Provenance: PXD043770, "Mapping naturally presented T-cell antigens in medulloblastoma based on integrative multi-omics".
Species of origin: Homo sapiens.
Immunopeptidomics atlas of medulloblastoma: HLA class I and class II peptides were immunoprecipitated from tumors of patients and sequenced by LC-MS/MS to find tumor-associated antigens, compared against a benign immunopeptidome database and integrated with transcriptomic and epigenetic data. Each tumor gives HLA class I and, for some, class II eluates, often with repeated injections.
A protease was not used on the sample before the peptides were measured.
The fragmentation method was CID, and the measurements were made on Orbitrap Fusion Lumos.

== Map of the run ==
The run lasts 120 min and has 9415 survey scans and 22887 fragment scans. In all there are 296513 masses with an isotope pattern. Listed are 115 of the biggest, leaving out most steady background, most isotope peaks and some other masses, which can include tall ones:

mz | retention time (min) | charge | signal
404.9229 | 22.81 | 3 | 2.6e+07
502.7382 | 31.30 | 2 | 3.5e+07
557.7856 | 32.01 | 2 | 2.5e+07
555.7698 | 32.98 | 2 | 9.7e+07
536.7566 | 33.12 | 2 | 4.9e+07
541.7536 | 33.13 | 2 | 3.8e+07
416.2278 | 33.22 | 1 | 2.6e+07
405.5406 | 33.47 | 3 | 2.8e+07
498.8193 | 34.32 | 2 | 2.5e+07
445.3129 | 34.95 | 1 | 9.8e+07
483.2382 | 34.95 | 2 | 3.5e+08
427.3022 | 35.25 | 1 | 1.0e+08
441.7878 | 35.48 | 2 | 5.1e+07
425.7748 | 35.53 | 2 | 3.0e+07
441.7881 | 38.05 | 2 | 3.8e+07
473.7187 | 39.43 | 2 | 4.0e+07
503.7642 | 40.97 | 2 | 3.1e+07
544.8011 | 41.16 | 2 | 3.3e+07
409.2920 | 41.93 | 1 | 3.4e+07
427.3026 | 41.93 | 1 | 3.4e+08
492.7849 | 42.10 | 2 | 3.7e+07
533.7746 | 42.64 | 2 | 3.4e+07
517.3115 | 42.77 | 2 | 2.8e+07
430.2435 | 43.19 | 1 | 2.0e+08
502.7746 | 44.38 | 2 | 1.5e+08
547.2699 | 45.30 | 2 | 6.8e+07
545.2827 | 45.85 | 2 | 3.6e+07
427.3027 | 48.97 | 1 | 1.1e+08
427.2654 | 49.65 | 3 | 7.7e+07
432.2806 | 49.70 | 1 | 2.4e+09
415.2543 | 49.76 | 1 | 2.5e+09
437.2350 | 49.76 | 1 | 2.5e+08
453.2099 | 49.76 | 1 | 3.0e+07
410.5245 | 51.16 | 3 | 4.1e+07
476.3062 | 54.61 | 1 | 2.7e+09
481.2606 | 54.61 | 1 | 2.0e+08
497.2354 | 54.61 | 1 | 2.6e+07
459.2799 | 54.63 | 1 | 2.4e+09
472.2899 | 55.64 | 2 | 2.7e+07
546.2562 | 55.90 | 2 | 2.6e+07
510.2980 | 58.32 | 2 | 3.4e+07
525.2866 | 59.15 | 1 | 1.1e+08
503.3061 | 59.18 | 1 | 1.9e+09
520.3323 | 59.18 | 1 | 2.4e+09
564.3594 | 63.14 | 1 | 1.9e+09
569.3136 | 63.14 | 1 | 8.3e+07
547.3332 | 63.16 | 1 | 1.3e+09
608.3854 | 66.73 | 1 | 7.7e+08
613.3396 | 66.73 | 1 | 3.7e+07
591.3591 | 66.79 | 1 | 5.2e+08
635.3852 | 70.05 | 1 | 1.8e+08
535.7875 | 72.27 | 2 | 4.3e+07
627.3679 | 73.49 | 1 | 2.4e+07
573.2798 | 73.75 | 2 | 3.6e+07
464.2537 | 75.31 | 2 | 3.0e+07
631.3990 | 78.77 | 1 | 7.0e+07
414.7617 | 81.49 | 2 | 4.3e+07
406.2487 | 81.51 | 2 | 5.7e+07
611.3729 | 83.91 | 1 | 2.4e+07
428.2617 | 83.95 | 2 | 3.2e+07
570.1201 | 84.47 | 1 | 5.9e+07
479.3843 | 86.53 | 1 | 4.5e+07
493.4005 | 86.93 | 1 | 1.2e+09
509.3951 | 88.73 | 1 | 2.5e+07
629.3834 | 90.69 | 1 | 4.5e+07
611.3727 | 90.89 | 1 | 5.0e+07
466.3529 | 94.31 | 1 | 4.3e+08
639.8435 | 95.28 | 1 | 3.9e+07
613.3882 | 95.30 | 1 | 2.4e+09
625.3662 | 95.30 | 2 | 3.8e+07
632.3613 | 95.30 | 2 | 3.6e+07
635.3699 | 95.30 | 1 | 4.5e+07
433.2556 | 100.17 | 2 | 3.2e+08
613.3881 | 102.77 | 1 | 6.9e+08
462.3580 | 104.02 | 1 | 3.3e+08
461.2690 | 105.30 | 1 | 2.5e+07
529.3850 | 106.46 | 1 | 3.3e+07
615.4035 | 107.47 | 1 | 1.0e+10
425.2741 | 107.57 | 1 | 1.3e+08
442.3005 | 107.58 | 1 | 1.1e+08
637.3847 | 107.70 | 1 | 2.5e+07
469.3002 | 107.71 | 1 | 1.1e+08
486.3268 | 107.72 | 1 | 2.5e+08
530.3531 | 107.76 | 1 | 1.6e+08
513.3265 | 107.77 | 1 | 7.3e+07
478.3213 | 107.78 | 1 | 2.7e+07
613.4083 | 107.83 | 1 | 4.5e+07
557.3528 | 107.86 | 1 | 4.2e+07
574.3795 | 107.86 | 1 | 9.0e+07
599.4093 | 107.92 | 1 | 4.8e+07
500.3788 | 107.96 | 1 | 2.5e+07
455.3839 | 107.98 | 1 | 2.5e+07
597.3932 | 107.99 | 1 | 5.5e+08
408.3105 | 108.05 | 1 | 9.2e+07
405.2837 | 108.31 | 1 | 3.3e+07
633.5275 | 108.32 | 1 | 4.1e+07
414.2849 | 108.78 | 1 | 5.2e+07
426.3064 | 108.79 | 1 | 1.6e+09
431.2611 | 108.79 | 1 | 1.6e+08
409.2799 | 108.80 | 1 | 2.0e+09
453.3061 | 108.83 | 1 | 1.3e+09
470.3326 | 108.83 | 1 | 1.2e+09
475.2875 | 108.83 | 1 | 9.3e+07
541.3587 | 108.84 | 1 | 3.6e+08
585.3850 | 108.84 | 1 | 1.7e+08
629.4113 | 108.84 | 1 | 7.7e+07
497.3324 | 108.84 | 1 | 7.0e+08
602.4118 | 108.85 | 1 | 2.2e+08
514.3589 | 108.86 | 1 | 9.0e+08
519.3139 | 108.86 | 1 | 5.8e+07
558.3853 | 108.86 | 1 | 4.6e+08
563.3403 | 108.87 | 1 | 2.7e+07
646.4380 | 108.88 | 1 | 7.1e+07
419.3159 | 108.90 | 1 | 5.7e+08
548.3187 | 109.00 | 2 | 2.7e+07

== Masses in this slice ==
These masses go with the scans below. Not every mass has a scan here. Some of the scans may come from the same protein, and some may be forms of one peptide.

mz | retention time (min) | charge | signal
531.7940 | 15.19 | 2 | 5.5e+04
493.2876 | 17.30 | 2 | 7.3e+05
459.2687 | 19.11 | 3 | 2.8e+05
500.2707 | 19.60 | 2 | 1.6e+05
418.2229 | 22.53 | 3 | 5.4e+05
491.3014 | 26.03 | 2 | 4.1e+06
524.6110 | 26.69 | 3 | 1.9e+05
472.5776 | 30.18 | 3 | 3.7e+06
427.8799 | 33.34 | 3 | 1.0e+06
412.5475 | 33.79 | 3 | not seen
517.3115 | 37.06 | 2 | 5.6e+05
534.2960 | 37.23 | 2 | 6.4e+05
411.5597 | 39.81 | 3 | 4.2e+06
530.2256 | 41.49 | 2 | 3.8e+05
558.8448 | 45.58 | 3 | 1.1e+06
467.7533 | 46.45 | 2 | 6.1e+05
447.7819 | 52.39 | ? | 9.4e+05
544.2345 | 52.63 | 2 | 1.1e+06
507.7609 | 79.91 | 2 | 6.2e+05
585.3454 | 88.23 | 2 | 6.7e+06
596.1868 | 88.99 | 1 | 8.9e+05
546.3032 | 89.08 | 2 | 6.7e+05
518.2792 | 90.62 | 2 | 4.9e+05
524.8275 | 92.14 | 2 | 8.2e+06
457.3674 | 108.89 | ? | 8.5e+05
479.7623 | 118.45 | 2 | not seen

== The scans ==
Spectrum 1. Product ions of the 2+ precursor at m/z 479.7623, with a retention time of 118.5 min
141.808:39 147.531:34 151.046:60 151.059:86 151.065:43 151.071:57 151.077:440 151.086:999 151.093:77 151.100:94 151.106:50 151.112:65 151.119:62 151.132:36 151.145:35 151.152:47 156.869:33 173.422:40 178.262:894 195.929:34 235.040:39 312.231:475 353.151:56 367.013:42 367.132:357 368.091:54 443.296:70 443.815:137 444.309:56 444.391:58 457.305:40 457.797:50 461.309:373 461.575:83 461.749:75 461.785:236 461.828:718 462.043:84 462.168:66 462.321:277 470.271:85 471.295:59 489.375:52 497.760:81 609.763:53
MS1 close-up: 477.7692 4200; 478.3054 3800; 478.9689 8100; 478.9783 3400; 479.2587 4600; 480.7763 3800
Assignment: unidentified

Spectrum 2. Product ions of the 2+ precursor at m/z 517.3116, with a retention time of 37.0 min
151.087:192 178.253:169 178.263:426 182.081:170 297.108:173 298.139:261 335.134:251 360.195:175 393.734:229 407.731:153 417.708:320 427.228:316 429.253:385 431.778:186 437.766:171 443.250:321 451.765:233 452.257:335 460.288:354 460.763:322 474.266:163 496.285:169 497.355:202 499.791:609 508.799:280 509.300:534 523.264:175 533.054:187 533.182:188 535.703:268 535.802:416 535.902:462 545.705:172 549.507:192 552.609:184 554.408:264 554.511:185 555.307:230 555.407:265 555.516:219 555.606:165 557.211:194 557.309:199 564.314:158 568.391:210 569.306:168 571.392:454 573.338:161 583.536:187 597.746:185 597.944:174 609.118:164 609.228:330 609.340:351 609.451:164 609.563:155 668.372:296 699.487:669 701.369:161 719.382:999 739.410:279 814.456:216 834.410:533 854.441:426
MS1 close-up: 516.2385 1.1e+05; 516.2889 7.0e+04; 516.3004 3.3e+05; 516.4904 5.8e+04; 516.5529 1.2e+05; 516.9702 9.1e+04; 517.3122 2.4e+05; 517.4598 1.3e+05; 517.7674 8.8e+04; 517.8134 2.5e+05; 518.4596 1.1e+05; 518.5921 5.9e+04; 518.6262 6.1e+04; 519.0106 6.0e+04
Assignment: NGYKRVLAL [high, 99%]
Fragment ions: 335.13 = b_3 | 407.73 = b_7-17(2+) | 431.78 = y_7(2+) | 443.25 = b_8-17(2+) | 451.77 = b_8(2+) | 460.29 = y_8(2+) | 508.80 = parent-17(2+) | 571.39 = y_5 | 699.49 = y_6 | 701.37 = b_6-17 | 814.46 = b_7-17
Likely co-fragmented peptide: RTDPVVADY/2 at m/z 518.26, with 182.08 = y_1 | 297.11 = y_2 | 569.31 = b_5 | 668.37 = b_6 | 739.41 = b_7 | 854.44 = b_8

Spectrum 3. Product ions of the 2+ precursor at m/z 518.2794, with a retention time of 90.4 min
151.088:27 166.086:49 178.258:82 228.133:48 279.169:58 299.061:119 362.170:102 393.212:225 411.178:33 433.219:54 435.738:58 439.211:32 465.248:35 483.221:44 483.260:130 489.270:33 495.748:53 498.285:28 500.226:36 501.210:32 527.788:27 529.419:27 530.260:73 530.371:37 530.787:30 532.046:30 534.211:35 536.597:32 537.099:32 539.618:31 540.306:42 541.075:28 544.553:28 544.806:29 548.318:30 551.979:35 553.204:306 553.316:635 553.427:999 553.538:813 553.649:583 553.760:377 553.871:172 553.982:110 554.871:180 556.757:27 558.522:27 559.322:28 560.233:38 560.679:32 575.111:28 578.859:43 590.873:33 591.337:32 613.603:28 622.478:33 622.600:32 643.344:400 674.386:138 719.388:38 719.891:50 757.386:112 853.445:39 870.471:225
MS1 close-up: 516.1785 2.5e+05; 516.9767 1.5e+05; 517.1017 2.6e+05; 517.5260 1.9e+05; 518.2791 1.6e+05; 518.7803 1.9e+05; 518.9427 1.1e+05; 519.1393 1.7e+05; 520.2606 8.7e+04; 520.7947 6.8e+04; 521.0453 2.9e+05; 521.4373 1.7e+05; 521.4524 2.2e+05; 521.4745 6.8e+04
Assignment: VFDPALNLF [high, 99%]
Fragment ions: 166.09 = y_1 | 279.17 = y_2 | 362.17 = b_3 | 393.21 = y_3 | 489.27 = y_4-17 | 530.26 = b_5 | 643.34 = b_6 | 674.39 = y_6 | 757.39 = b_7 | 853.45 = b_8-17 | 870.47 = b_8

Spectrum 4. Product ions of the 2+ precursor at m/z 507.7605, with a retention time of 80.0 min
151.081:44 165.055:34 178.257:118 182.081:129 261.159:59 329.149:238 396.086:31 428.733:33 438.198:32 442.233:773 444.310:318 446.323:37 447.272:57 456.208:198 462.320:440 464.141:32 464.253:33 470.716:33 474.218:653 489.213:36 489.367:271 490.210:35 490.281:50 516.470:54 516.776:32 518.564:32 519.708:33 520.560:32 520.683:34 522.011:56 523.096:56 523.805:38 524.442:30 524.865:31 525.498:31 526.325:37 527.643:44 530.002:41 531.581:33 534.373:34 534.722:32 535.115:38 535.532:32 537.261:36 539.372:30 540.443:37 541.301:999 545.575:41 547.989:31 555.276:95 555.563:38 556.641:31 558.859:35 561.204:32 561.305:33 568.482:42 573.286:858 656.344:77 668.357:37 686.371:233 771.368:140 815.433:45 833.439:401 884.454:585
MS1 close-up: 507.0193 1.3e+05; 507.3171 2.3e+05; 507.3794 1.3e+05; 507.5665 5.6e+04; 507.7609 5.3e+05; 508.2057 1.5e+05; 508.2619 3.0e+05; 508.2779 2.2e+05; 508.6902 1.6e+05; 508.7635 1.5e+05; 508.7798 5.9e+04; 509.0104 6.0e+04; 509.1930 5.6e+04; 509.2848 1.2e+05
Assignment: ASDSIVLFY [high, 99%]
Fragment ions: 182.08 = y_1 | 261.16 = LF internal | 329.15 = y_2 | 442.23 = y_3 | 456.21 = b_5-18 | 474.22 = b_5 | 541.30 = y_4 | 555.28 = b_6-18 | 573.29 = b_6 | 668.36 = b_7-18 | 686.37 = b_7 | 815.43 = b_8-18 | 833.44 = b_8

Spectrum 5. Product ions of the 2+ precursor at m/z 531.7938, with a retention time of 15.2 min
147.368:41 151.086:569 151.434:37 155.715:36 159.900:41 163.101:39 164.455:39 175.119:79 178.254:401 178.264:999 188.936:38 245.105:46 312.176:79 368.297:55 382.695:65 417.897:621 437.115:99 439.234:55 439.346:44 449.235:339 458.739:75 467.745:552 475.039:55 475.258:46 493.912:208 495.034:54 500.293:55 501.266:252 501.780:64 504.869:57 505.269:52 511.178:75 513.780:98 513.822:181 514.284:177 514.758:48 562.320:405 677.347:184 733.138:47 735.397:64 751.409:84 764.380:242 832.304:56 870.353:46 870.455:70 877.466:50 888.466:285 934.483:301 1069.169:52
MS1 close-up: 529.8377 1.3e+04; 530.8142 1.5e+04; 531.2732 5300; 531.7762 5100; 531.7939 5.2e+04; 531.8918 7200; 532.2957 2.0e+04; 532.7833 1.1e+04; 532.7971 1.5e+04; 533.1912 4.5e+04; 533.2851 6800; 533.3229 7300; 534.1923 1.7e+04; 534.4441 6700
Assignment: KGLSDIHHR [high, 99%]
Fragment ions: 175.12 = y_1 | 312.18 = y_2 | 382.70 = y_6(2+) | 439.23 = y_7(2+) | 449.24 = y_3 | 458.74 = y_8-18(2+) | 467.75 = y_8(2+) | 501.27 = b_5 | 562.32 = y_4 | 677.35 = y_5 | 751.41 = b_7 | 764.38 = y_6 | 870.46 = b_8-18 | 877.47 = y_7 | 888.47 = b_8 | 934.48 = y_8

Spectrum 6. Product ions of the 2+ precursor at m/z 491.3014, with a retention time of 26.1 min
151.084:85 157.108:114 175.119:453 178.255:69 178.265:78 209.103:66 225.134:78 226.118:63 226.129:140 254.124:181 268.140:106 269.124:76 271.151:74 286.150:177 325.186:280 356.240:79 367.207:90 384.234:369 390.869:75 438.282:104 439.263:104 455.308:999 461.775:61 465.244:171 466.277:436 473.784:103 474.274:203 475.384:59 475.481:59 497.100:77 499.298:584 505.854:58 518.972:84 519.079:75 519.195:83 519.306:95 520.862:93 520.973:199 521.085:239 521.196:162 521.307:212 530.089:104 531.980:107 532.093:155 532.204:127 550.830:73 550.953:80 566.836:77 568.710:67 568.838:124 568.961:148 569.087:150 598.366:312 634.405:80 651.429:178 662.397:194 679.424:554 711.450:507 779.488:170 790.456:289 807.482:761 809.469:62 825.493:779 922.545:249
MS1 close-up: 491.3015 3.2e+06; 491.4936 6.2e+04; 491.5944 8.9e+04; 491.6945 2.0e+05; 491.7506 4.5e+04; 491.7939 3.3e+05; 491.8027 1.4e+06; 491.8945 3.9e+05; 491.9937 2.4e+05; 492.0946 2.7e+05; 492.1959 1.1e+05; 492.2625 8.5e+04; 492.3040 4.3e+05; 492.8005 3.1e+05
Assignment: RNLVPVQR [high, 99%]
Fragment ions: 157.11 = y_1-18 | 175.12 = y_1 | 254.12 = b_2-17 | 271.15 = b_2 | 286.15 = y_2-17 | 325.19 = PVQ internal | 356.24 = a_3 | 367.21 = b_3-17 | 384.23 = b_3 | 466.28 = b_4-17 | 499.30 = y_4 | 598.37 = y_5 | 651.43 = a_6 | 662.40 = b_6-17 | 679.42 = b_6 | 711.45 = y_6 | 779.49 = a_7 | 790.46 = b_7-17 | 807.48 = b_7 | 825.49 = y_7

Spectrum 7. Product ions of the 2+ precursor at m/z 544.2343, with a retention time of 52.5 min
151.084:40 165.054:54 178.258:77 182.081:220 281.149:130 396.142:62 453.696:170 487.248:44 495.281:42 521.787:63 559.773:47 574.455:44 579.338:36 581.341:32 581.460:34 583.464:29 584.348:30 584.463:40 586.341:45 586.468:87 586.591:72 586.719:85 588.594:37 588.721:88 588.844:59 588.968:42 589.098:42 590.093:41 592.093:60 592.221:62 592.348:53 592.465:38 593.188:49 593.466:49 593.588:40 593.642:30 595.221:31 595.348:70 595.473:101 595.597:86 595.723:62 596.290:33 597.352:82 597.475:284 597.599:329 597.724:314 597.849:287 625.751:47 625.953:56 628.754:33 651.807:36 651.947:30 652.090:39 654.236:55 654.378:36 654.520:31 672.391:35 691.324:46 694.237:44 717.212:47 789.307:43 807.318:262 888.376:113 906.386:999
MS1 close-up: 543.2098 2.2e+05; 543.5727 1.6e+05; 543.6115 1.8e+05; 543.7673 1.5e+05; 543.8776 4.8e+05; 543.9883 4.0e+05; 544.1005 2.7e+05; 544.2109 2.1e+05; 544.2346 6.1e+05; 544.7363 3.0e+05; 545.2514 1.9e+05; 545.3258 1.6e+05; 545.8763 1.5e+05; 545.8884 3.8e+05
Assignment: DSDM(ox)QTLVY [high, 99%]
Fragment ions: 182.08 = y_1 | 281.15 = y_2 | 495.28 = y_4 | 593.19 = b_5 | 694.24 = b_6 | 789.31 = b_7-18 | 807.32 = b_7 | 888.38 = b_8-18 | 906.39 = b_8

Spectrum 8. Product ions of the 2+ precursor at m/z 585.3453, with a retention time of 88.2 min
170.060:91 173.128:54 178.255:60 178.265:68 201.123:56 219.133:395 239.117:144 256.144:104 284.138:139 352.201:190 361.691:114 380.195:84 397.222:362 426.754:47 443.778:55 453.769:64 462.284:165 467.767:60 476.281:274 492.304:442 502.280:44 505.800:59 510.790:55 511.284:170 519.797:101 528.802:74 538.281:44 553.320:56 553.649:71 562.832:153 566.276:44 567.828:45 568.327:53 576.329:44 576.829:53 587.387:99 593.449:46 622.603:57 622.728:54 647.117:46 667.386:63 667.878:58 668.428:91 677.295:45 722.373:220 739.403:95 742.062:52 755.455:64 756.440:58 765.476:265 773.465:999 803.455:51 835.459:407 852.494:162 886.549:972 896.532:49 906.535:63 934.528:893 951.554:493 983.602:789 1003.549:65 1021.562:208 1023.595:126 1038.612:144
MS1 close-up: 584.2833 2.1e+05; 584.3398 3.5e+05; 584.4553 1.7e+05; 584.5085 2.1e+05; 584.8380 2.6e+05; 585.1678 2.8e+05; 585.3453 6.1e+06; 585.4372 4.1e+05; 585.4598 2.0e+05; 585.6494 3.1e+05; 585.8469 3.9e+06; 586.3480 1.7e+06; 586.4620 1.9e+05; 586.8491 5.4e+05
Assignment: WPLWRLVSL [high, 99%]
Fragment ions: 201.12 = y_2-18 | 219.13 = y_2 | 256.14 = a_2 | 284.14 = b_2 | 361.69 = b_5-17(2+) | 397.22 = b_3 | 443.78 = y_7(2+) | 467.77 = b_7-17(2+) | 476.28 = b_7(2+) | 492.30 = y_8(2+) | 510.79 = b_8-18(2+) | 511.28 = b_8-17(2+) | 519.80 = b_8(2+) | 553.32 = PLWR internal | 576.83 = parent-17(2+) | 587.39 = y_5 | 722.37 = b_5-17 | 739.40 = b_5 | 755.46 = y_6-18 | 756.44 = y_6-17 | 765.48 = PLWRLV internal | 773.47 = y_6 | 835.46 = b_6-17 | 852.49 = b_6 | 886.55 = y_7 | 934.53 = b_7-17 | 951.55 = b_7 | 983.60 = y_8 | 1021.56 = b_8-17

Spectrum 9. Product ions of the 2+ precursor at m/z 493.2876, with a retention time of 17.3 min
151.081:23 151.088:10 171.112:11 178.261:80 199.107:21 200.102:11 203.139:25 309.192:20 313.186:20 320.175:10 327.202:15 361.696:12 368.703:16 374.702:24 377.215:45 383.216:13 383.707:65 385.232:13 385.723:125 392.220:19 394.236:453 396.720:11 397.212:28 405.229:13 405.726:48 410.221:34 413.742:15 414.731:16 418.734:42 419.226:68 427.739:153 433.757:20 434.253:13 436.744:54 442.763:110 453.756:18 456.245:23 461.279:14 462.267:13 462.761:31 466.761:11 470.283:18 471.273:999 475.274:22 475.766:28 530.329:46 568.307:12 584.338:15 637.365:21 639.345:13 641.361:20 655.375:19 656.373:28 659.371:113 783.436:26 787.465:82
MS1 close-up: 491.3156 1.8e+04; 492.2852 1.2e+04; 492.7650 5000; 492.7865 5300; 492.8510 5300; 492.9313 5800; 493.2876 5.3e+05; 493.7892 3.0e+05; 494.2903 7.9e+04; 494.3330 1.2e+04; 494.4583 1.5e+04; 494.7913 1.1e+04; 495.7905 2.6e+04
Assignment: TPKEKAQAL [high, 99%]
Fragment ions: 171.11 = a_2 | 199.11 = b_2 | 200.10 = AQ internal | 203.14 = y_2 | 309.19 = b_3-18 | 313.19 = y_3-18 | 327.20 = b_3 | 383.22 = b_7-18(2+) | 383.71 = b_7-17(2+) | 385.23 = y_7-18(2+) | 385.72 = y_7-17(2+) | 392.22 = b_7(2+) | 394.24 = y_7(2+) | 418.73 = b_8-18(2+) | 419.23 = b_8-17(2+) | 427.74 = b_8(2+) | 433.76 = y_8-18(2+) | 434.25 = y_8-17(2+) | 442.76 = y_8(2+) | 456.25 = b_4 | 530.33 = y_5 | 584.34 = b_5 | 637.37 = b_6-18 | 641.36 = y_6-18 | 655.38 = b_6 | 659.37 = y_6 | 783.44 = b_7 | 787.47 = y_7

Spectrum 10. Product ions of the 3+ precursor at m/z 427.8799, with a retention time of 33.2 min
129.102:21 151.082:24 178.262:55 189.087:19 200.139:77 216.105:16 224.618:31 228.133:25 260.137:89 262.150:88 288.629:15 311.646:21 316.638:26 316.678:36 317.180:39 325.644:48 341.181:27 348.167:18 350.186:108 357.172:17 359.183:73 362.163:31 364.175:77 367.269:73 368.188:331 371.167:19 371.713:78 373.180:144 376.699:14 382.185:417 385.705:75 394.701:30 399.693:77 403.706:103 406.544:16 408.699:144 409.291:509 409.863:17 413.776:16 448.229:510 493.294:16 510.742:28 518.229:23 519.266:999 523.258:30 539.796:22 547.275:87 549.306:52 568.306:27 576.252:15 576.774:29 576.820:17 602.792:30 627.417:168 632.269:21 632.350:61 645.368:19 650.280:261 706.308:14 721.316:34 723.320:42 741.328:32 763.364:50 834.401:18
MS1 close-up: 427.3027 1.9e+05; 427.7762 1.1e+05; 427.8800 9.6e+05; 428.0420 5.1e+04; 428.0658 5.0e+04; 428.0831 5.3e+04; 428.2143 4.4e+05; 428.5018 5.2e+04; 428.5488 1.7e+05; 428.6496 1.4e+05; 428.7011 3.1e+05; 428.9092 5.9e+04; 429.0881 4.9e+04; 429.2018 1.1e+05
Assignment: M(ox)DAKSTLAWSR [medium, 75%]; anything else [very low, 25%]
Fragment ions: 189.09 = ST internal | 200.14 = AK internal | 216.11 = y_3-17(2+) | 224.62 = y_3(2+) | 260.14 = y_4(2+) | 262.15 = y_2 | 316.64 = b_6-18(2+) | 316.68 = y_5(2+) | 317.18 = KST internal | 325.64 = b_6(2+) | 373.18 = b_7-18(2+) | 382.19 = b_7(2+) | 406.54 = parent-64(3+) | 408.70 = b_8-18(2+) | 448.23 = y_3 | 510.74 = b_9(2+) | 519.27 = y_4 | 632.27 = b_6-18 | 632.35 = y_5 | 650.28 = b_6 | 763.36 = b_7 | 834.40 = b_8

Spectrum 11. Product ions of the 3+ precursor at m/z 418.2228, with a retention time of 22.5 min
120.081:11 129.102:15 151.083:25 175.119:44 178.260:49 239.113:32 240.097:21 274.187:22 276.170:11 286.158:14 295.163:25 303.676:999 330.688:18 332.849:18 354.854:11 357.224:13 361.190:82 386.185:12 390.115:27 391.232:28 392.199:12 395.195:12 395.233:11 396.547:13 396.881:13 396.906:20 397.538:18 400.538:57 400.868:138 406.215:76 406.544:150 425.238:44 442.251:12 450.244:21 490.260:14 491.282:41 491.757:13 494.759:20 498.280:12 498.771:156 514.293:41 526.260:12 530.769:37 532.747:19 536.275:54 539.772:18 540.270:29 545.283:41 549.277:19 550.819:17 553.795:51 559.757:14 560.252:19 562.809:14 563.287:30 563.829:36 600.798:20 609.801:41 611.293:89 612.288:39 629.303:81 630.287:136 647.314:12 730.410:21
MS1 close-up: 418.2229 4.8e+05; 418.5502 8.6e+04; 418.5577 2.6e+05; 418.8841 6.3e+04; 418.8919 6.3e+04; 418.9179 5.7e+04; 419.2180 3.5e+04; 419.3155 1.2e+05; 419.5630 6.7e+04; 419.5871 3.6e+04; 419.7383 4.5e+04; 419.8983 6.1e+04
Assignment: QQFKDFQRR [high, 99%]
Fragment ions: 120.08 = immonium F | 175.12 = y_1 | 239.11 = b_2-18 | 240.10 = b_2-17 | 276.17 = FK internal | 295.16 = y_4-17(2+) | 303.68 = y_4(2+) | 332.85 = y_7(3+) | 361.19 = y_5(2+) | 386.19 = b_3-18 | 425.24 = y_6(2+) | 442.25 = y_3-17 | 490.26 = y_7-17(2+) | 498.77 = y_7(2+) | 530.77 = b_8-18(2+) | 539.77 = b_8(2+) | 553.80 = y_8-18(2+) | 629.30 = b_5-18 | 630.29 = b_5-17 | 647.31 = b_5

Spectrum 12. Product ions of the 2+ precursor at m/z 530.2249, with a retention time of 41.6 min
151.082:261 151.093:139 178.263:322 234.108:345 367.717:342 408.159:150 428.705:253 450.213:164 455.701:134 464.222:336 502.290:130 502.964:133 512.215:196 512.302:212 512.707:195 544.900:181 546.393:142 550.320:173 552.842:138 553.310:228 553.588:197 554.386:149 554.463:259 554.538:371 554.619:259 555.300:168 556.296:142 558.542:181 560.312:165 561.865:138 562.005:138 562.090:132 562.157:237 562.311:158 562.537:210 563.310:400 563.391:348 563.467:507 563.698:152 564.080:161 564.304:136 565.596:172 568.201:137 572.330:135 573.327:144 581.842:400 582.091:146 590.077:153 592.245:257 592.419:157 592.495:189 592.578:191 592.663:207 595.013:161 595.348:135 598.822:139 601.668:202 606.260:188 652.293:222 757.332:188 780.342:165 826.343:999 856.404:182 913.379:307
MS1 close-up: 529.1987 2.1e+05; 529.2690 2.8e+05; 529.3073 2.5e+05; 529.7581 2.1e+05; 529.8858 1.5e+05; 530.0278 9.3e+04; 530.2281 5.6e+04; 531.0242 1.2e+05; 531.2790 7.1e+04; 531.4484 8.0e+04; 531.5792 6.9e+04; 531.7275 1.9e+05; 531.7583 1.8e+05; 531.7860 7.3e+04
Assignment: YPM(ox)PTGYSQ [fairly high, 85%]; anything else [very low, 15%]
Fragment ions: 234.11 = y_2 | 408.16 = b_3 | 606.26 = b_5 | 652.29 = y_6 | 826.34 = b_7 | 913.38 = b_8

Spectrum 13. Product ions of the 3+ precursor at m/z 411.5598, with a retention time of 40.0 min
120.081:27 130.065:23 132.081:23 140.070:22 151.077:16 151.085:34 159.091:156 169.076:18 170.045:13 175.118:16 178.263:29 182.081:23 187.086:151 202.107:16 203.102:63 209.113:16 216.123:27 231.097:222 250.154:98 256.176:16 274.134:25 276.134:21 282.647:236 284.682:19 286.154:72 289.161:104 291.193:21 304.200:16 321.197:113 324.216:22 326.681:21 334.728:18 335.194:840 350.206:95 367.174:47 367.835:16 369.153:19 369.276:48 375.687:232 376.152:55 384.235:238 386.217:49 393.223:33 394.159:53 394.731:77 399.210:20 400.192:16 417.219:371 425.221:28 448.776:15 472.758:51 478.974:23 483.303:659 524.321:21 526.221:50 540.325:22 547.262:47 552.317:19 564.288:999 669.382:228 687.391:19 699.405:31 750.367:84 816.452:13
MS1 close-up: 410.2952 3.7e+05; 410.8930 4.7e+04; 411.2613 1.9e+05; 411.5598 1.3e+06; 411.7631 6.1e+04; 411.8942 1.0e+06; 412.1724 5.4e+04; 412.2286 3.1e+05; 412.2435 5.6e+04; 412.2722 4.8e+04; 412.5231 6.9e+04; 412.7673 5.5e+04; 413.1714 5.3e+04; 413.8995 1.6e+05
Assignment: RVQVWFQNR [high, 99%]
Fragment ions: 120.08 = b_2-17(2+) | 159.09 = immonium W | 175.12 = y_1 | 209.11 = y_3(2+) | 256.18 = b_2 | 274.13 = y_4-17(2+) | 276.13 = FQ internal | 282.65 = y_4(2+) | 286.15 = VW internal | 289.16 = y_2 | 326.68 = b_5-17(2+) | 335.19 = b_5(2+) | 367.17 = y_5-17(2+) | 375.69 = y_5(2+) | 384.24 = b_3 | 399.21 = y_3-18 | 400.19 = y_3-17 | 417.22 = y_3 | 425.22 = y_6(2+) | 472.76 = b_7(2+) | 483.30 = b_4 | 547.26 = y_4-17 | 564.29 = y_4 | 669.38 = b_5 | 750.37 = y_5 | 816.45 = b_6

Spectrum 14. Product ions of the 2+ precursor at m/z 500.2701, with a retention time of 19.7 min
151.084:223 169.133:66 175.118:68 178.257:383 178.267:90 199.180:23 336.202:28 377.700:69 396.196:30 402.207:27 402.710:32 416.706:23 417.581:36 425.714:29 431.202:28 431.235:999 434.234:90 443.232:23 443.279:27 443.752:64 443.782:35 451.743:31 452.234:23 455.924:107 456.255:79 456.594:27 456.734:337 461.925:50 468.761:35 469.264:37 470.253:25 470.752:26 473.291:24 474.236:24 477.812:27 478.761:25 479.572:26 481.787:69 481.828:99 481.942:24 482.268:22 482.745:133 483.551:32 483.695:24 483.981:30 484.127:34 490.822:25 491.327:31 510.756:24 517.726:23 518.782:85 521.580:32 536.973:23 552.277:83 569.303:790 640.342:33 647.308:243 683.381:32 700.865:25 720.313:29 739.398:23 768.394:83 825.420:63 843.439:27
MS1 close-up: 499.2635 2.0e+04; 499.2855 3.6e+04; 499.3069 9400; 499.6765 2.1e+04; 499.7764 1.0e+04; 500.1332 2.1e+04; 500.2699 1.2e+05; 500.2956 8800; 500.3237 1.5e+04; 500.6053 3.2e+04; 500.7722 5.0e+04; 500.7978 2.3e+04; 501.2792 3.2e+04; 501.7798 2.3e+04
Assignment: PVRTDAQGR [high, 99%]
Fragment ions: 169.13 = a_2 | 175.12 = y_1 | 336.20 = b_3-17 | 402.21 = y_7(2+) | 431.24 = y_4 | 443.23 = y_8-17(2+) | 451.74 = y_8(2+) | 552.28 = b_5-17 | 569.30 = b_5 | 640.34 = b_6 | 647.31 = y_6 | 768.39 = b_7 | 825.42 = b_8

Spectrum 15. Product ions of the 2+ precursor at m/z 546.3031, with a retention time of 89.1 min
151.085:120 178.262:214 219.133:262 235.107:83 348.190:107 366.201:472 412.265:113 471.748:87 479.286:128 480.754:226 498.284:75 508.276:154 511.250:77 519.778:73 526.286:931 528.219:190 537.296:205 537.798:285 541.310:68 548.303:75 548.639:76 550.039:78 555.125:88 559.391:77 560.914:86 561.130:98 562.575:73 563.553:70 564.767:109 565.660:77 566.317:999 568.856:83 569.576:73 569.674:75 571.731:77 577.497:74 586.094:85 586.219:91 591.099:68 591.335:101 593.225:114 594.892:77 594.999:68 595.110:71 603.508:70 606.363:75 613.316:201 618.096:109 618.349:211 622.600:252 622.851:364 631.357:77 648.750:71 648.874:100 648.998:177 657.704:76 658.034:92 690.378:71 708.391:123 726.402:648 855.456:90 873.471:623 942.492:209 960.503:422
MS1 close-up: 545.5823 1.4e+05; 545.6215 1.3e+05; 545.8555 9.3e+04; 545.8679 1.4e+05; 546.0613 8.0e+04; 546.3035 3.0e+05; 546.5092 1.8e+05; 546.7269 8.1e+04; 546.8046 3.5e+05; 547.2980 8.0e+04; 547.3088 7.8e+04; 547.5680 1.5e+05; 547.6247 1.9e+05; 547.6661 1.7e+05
Assignment: LPESVSIFSL [fairly high, 95%]
Fragment ions: 219.13 = y_2 | 235.11 = FS internal | 348.19 = y_3-18 | 366.20 = y_3 | 479.29 = y_4 | 508.28 = b_5-18 | 526.29 = b_5 | 537.30 = parent-18(2+) | 548.30 = y_5-18 | 566.32 = y_5 | 613.32 = b_6 | 708.39 = b_7-18 | 726.40 = b_7 | 855.46 = b_8-18 | 873.47 = b_8 | 942.49 = b_9-18 | 960.50 = b_9

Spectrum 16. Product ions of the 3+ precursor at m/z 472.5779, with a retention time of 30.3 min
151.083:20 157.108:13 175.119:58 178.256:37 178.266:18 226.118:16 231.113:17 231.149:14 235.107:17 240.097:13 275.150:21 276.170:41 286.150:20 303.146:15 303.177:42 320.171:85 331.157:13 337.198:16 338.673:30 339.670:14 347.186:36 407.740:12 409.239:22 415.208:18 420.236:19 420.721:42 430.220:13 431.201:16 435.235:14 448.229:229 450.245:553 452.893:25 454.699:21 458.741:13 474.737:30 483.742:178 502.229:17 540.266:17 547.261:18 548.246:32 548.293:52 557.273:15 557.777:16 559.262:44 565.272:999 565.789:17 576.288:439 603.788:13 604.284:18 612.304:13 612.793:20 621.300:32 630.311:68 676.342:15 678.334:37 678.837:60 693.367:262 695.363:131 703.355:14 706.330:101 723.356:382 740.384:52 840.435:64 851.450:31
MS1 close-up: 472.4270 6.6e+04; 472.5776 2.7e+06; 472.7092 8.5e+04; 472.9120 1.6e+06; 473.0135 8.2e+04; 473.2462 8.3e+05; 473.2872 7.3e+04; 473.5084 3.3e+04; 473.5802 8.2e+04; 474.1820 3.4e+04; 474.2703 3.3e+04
Assignment: RYQQFKDFQR [high, 99%]
Fragment ions: 157.11 = y_1-18 | 175.12 = y_1 | 276.17 = FK internal | 286.15 = y_2-17 | 303.15 = b_2-17 | 303.18 = y_2 | 320.17 = b_2 | 338.67 = y_5-17(2+) | 347.19 = y_5(2+) | 420.24 = a_3 | 420.72 = y_6(2+) | 430.22 = b_3-18 | 431.20 = b_3-17 | 448.23 = b_3 | 450.25 = y_3 | 474.74 = b_7-18(2+) | 483.74 = b_7(2+) | 540.27 = y_8-17(2+) | 547.26 = y_4-18 | 548.25 = y_4-17 | 548.29 = a_4 | 557.27 = b_8(2+) | 557.78 = b_8(2+) iso1 | 559.26 = b_4-17 | 565.27 = y_4 | 576.29 = b_4 | 612.30 = b_9-18(2+) | 612.79 = b_9-17(2+) | 621.30 = b_9(2+) | 630.31 = y_9(2+) | 676.34 = y_5-17 | 693.37 = y_5 | 695.36 = a_5 | 706.33 = b_5-17 | 723.36 = b_5 | 840.44 = y_6 | 851.45 = b_6

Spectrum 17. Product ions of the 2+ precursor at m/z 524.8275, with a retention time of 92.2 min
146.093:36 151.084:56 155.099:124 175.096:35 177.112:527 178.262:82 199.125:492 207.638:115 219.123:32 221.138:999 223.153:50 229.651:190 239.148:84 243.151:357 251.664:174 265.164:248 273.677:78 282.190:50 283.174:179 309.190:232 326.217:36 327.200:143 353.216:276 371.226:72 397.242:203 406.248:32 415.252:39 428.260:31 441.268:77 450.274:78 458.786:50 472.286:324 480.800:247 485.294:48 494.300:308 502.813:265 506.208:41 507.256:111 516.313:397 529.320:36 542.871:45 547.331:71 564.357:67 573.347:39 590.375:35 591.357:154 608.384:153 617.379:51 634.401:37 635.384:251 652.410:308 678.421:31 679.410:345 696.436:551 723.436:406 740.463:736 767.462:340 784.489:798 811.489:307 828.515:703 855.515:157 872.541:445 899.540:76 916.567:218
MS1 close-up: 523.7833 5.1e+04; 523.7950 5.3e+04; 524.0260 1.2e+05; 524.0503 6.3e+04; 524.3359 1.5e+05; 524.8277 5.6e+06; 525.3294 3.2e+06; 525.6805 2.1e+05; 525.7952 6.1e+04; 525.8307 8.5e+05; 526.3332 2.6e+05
Assignment: none found

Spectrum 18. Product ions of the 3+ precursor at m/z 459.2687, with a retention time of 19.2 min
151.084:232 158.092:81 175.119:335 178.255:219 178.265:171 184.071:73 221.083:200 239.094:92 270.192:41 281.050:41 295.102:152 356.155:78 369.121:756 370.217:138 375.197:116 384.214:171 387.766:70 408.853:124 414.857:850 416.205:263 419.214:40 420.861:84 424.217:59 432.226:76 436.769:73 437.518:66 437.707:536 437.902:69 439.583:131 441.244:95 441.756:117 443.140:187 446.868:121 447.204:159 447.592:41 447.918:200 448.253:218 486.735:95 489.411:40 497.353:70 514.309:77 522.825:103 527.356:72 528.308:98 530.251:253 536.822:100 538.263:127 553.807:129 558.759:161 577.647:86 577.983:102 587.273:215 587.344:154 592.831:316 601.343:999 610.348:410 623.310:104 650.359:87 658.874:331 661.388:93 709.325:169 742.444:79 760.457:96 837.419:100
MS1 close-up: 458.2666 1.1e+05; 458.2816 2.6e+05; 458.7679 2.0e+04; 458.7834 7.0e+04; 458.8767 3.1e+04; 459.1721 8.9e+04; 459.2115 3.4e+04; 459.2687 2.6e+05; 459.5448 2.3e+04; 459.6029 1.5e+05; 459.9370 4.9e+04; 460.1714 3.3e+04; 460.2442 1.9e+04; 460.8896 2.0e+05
Assignment: RLLRKGNYAER [high, 99%]
Fragment ions: 158.09 = y_1-17 | 175.12 = y_1 | 270.19 = b_2 | 375.20 = y_3 | 419.21 = y_7(2+) | 528.31 = b_9-17(2+) | 536.82 = b_9(2+) | 538.26 = y_4 | 553.81 = y_9(2+) | 592.83 = b_10-17(2+) | 601.34 = b_10(2+) | 610.35 = y_10(2+) | 709.33 = y_6 | 837.42 = y_7

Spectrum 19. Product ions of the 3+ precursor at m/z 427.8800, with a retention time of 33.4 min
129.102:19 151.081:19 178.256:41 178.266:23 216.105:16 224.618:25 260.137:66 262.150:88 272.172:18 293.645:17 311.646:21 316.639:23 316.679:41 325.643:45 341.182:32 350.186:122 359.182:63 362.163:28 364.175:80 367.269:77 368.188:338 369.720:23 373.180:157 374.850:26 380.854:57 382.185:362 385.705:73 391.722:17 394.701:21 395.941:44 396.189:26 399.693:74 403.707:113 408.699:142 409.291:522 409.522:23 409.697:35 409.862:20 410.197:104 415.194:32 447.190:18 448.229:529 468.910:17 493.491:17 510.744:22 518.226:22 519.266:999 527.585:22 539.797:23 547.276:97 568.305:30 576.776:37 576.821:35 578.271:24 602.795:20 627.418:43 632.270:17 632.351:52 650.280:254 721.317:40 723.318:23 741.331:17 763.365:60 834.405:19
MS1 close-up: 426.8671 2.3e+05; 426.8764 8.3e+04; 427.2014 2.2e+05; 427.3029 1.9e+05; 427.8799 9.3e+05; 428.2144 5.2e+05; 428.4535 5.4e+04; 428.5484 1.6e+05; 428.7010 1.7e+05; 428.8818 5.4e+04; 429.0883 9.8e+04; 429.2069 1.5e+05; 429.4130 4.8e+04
Assignment: M(ox)DAKSTLAWSR [medium, 75%]; anything else [very low, 25%]
Fragment ions: 216.11 = y_3-17(2+) | 224.62 = y_3(2+) | 260.14 = y_4(2+) | 262.15 = y_2 | 316.64 = b_6-18(2+) | 316.68 = y_5(2+) | 325.64 = b_6(2+) | 373.18 = b_7-18(2+) | 382.19 = b_7(2+) | 408.70 = b_8-18(2+) | 448.23 = y_3 | 510.74 = b_9(2+) | 519.27 = y_4 | 632.27 = b_6-18 | 632.35 = y_5 | 650.28 = b_6 | 763.37 = b_7 | 834.41 = b_8

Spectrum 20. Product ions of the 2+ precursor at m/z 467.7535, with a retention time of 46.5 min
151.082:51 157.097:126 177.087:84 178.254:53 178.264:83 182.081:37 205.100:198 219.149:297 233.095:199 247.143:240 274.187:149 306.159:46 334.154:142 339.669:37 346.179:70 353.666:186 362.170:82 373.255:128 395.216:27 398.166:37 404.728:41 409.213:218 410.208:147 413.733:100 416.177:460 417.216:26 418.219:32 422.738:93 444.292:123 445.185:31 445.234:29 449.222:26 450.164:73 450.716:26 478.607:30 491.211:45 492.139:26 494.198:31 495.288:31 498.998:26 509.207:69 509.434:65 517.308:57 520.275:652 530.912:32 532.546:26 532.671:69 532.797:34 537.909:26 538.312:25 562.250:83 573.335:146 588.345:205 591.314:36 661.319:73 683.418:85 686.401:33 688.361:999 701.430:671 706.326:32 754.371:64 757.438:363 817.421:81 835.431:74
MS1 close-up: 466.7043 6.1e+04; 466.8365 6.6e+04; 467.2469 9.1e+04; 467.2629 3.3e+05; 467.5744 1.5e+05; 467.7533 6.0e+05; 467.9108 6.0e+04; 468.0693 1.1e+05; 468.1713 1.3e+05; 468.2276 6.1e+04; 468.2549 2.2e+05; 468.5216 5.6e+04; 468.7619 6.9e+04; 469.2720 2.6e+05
Assignment: VFDEAVRV [high, 99%]
Fragment ions: 219.15 = a_2 | 247.14 = b_2 | 274.19 = y_2 | 362.17 = b_3 | 373.26 = y_3 | 409.21 = b_7(2+) | 418.22 = y_7(2+) | 444.29 = y_4 | 491.21 = b_4 | 562.25 = b_5 | 573.34 = y_5 | 661.32 = b_6 | 688.36 = y_6 | 817.42 = b_7 | 835.43 = y_7
Likely co-fragmented peptide: TMLARLASA/2 at m/z 467.26, with 177.09 = y_2 | 233.10 = b_2 | 346.18 = b_3 | 417.22 = b_4 | 517.31 = y_5 | 588.35 = y_6 | 686.40 = b_6 | 701.43 = y_7 | 757.44 = b_7

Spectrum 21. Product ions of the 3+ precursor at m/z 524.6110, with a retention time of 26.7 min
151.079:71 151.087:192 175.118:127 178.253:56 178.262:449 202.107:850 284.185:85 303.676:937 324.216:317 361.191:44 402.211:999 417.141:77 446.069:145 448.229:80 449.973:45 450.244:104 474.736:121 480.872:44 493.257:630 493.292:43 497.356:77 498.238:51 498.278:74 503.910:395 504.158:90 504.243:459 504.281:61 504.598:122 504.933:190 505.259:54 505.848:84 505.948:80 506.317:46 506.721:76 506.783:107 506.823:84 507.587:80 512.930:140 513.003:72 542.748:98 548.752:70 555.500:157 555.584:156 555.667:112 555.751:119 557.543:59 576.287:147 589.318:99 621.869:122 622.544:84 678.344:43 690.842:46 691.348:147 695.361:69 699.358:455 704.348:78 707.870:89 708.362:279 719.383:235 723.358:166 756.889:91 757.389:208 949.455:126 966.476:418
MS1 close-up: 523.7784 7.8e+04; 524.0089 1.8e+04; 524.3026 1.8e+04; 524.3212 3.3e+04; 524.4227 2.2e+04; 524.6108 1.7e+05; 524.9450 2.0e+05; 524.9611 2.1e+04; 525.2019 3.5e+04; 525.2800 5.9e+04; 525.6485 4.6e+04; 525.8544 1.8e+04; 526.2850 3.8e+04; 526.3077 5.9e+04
Compared with scan 16, this peptide measures about 156.10 Da heavier. Shared peaks include scan 16's b_3, b_4, b_5 and y_1. Moved by the same mass, divided by the ion's charge: that scan's b_9(2+) to 699.36 (b_10(2+) here), y_9(2+) to 708.36 (y_10(2+) here).
Assignment: RYQQFKDFQRR [high, 99%]
Fragment ions: 175.12 = y_1 | 303.68 = y_4(2+) | 361.19 = y_5(2+) | 448.23 = b_3 | 474.74 = b_7-18(2+) | 576.29 = b_4 | 589.32 = y_4-17 | 690.84 = b_10-17(2+) | 695.36 = a_5 | 699.36 = b_10(2+) | 704.35 = y_5-17 | 708.36 = y_10(2+) | 723.36 = b_5 | 949.46 = b_7-17 | 966.48 = b_7

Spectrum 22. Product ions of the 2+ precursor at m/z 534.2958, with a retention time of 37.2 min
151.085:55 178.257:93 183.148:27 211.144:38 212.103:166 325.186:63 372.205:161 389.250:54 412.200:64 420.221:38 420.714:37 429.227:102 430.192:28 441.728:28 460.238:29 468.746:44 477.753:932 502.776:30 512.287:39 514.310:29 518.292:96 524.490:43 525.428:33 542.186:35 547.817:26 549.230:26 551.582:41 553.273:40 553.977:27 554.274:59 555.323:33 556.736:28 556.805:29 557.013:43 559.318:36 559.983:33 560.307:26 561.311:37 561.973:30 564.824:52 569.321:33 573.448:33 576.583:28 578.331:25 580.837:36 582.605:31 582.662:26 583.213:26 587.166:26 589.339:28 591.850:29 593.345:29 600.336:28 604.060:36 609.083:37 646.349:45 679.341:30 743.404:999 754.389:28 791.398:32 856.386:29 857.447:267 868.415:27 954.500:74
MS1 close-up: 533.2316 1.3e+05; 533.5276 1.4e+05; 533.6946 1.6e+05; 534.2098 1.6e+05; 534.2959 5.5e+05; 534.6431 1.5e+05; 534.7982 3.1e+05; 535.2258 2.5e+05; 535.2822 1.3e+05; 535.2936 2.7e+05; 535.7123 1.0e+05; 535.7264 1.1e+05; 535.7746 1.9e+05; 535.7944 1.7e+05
Assignment: IPNPQERTL [high, 99%]
Fragment ions: 183.15 = a_2 | 211.14 = b_2 | 212.10 = PN internal | 325.19 = b_3 | 372.21 = y_6(2+) | 389.25 = y_3 | 420.22 = y_7-18(2+) | 420.71 = y_7-17(2+) | 429.23 = y_7(2+) | 460.24 = b_8-17(2+) | 468.75 = b_8(2+) | 477.75 = y_8(2+) | 518.29 = y_4 | 646.35 = y_5 | 679.34 = b_6 | 743.40 = y_6 | 857.45 = y_7 | 954.50 = y_8

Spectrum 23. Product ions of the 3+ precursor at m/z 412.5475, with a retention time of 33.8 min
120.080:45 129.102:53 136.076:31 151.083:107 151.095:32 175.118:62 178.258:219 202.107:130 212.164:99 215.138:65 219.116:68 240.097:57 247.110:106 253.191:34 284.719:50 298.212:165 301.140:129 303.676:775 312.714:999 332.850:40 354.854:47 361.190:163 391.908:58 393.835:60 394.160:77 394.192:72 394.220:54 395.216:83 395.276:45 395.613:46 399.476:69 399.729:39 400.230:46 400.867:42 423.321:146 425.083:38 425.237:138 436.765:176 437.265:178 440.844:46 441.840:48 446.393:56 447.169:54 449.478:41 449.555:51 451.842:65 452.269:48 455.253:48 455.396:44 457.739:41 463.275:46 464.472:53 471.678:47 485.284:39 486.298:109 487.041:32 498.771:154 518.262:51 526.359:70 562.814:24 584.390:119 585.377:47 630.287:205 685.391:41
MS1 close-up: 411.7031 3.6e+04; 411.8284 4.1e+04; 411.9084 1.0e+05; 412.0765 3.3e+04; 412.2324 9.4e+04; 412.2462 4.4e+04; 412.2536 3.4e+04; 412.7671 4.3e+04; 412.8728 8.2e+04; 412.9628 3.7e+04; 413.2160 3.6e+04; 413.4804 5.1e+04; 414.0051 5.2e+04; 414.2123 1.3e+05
Compared with scan 11, this peptide measures about 17.03 Da lighter. The peaks in common include scan 11's y_1, y_4(2+), y_5(2+), y_6(2+), y_7(2+) and y_7(3+). Moved by the same mass: scan 11's b_5 to 630.29.
Assignment: (pyro)-QQFKDFQRR [high, 99%]
Fragment ions: 120.08 = immonium F | 175.12 = y_1 | 240.10 = b_2 | 303.68 = y_4(2+) | 332.85 = y_7(3+) | 361.19 = y_5(2+) | 425.24 = y_6(2+) | 498.77 = y_7(2+) | 630.29 = b_5

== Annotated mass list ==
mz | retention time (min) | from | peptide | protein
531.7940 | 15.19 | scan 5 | KGLSDIHHR | HMCES
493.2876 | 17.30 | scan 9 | TPKEKAQAL | MKI67
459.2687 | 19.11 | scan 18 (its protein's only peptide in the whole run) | RLLRKGNYAER | H2AC6 (or a close relative) (rests on one peptide)
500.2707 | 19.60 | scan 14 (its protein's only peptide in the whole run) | PVRTDAQGR | ADAMTS2 (rests on one peptide)
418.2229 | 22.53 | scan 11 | QQFKDFQRR | DDX39B (or a close relative)
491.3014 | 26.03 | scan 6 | RNLVPVQR | SP100 (or a close relative)
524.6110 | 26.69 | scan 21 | RYQQFKDFQRR | DDX39B (or a close relative)
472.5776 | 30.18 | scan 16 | RYQQFKDFQR | DDX39B (or a close relative)
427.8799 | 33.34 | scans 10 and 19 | M(ox)DAKSTLAWSR (uncertain) | -
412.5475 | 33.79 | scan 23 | (pyro)-QQFKDFQRR | DDX39B (or a close relative)
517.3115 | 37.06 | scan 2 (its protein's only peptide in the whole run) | NGYKRVLAL | RPLP0P6 (or a close relative) (rests on one peptide)
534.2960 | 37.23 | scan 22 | IPNPQERTL | HSP90AB1 (or a close relative)
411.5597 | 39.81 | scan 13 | RVQVWFQNR | PRRX1 (or a close relative)
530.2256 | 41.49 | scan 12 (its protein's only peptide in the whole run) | YPM(ox)PTGYSQ | DDX5 (rests on one peptide)
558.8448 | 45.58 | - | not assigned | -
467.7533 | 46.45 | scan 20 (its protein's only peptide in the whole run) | VFDEAVRV | FBH1 (rests on one peptide)
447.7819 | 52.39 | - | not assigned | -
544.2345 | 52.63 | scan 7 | DSDM(ox)QTLVY | VPS51
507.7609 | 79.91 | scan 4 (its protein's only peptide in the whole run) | ASDSIVLFY | TXNDC16 (rests on one peptide)
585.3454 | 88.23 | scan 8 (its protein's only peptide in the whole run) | WPLWRLVSL | BGN (rests on one peptide)
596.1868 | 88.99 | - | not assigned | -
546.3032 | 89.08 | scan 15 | LPESVSIFSL | CDK17
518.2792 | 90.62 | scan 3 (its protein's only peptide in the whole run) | VFDPALNLF | UBE3B (rests on one peptide)
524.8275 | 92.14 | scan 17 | probably a PEG-type polymer or detergent, in a series 44.026 Da apart in neutral mass | -
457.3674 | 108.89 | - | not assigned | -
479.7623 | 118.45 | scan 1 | not assigned | -

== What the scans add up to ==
- Scans 11, 16, 21 and 23: 3 peptides of Spliceosome RNA helicase DDX39B (DDX39B, Q13838). These scans cover residues 329-339 of its 428 residues. Each could also come from a close relative.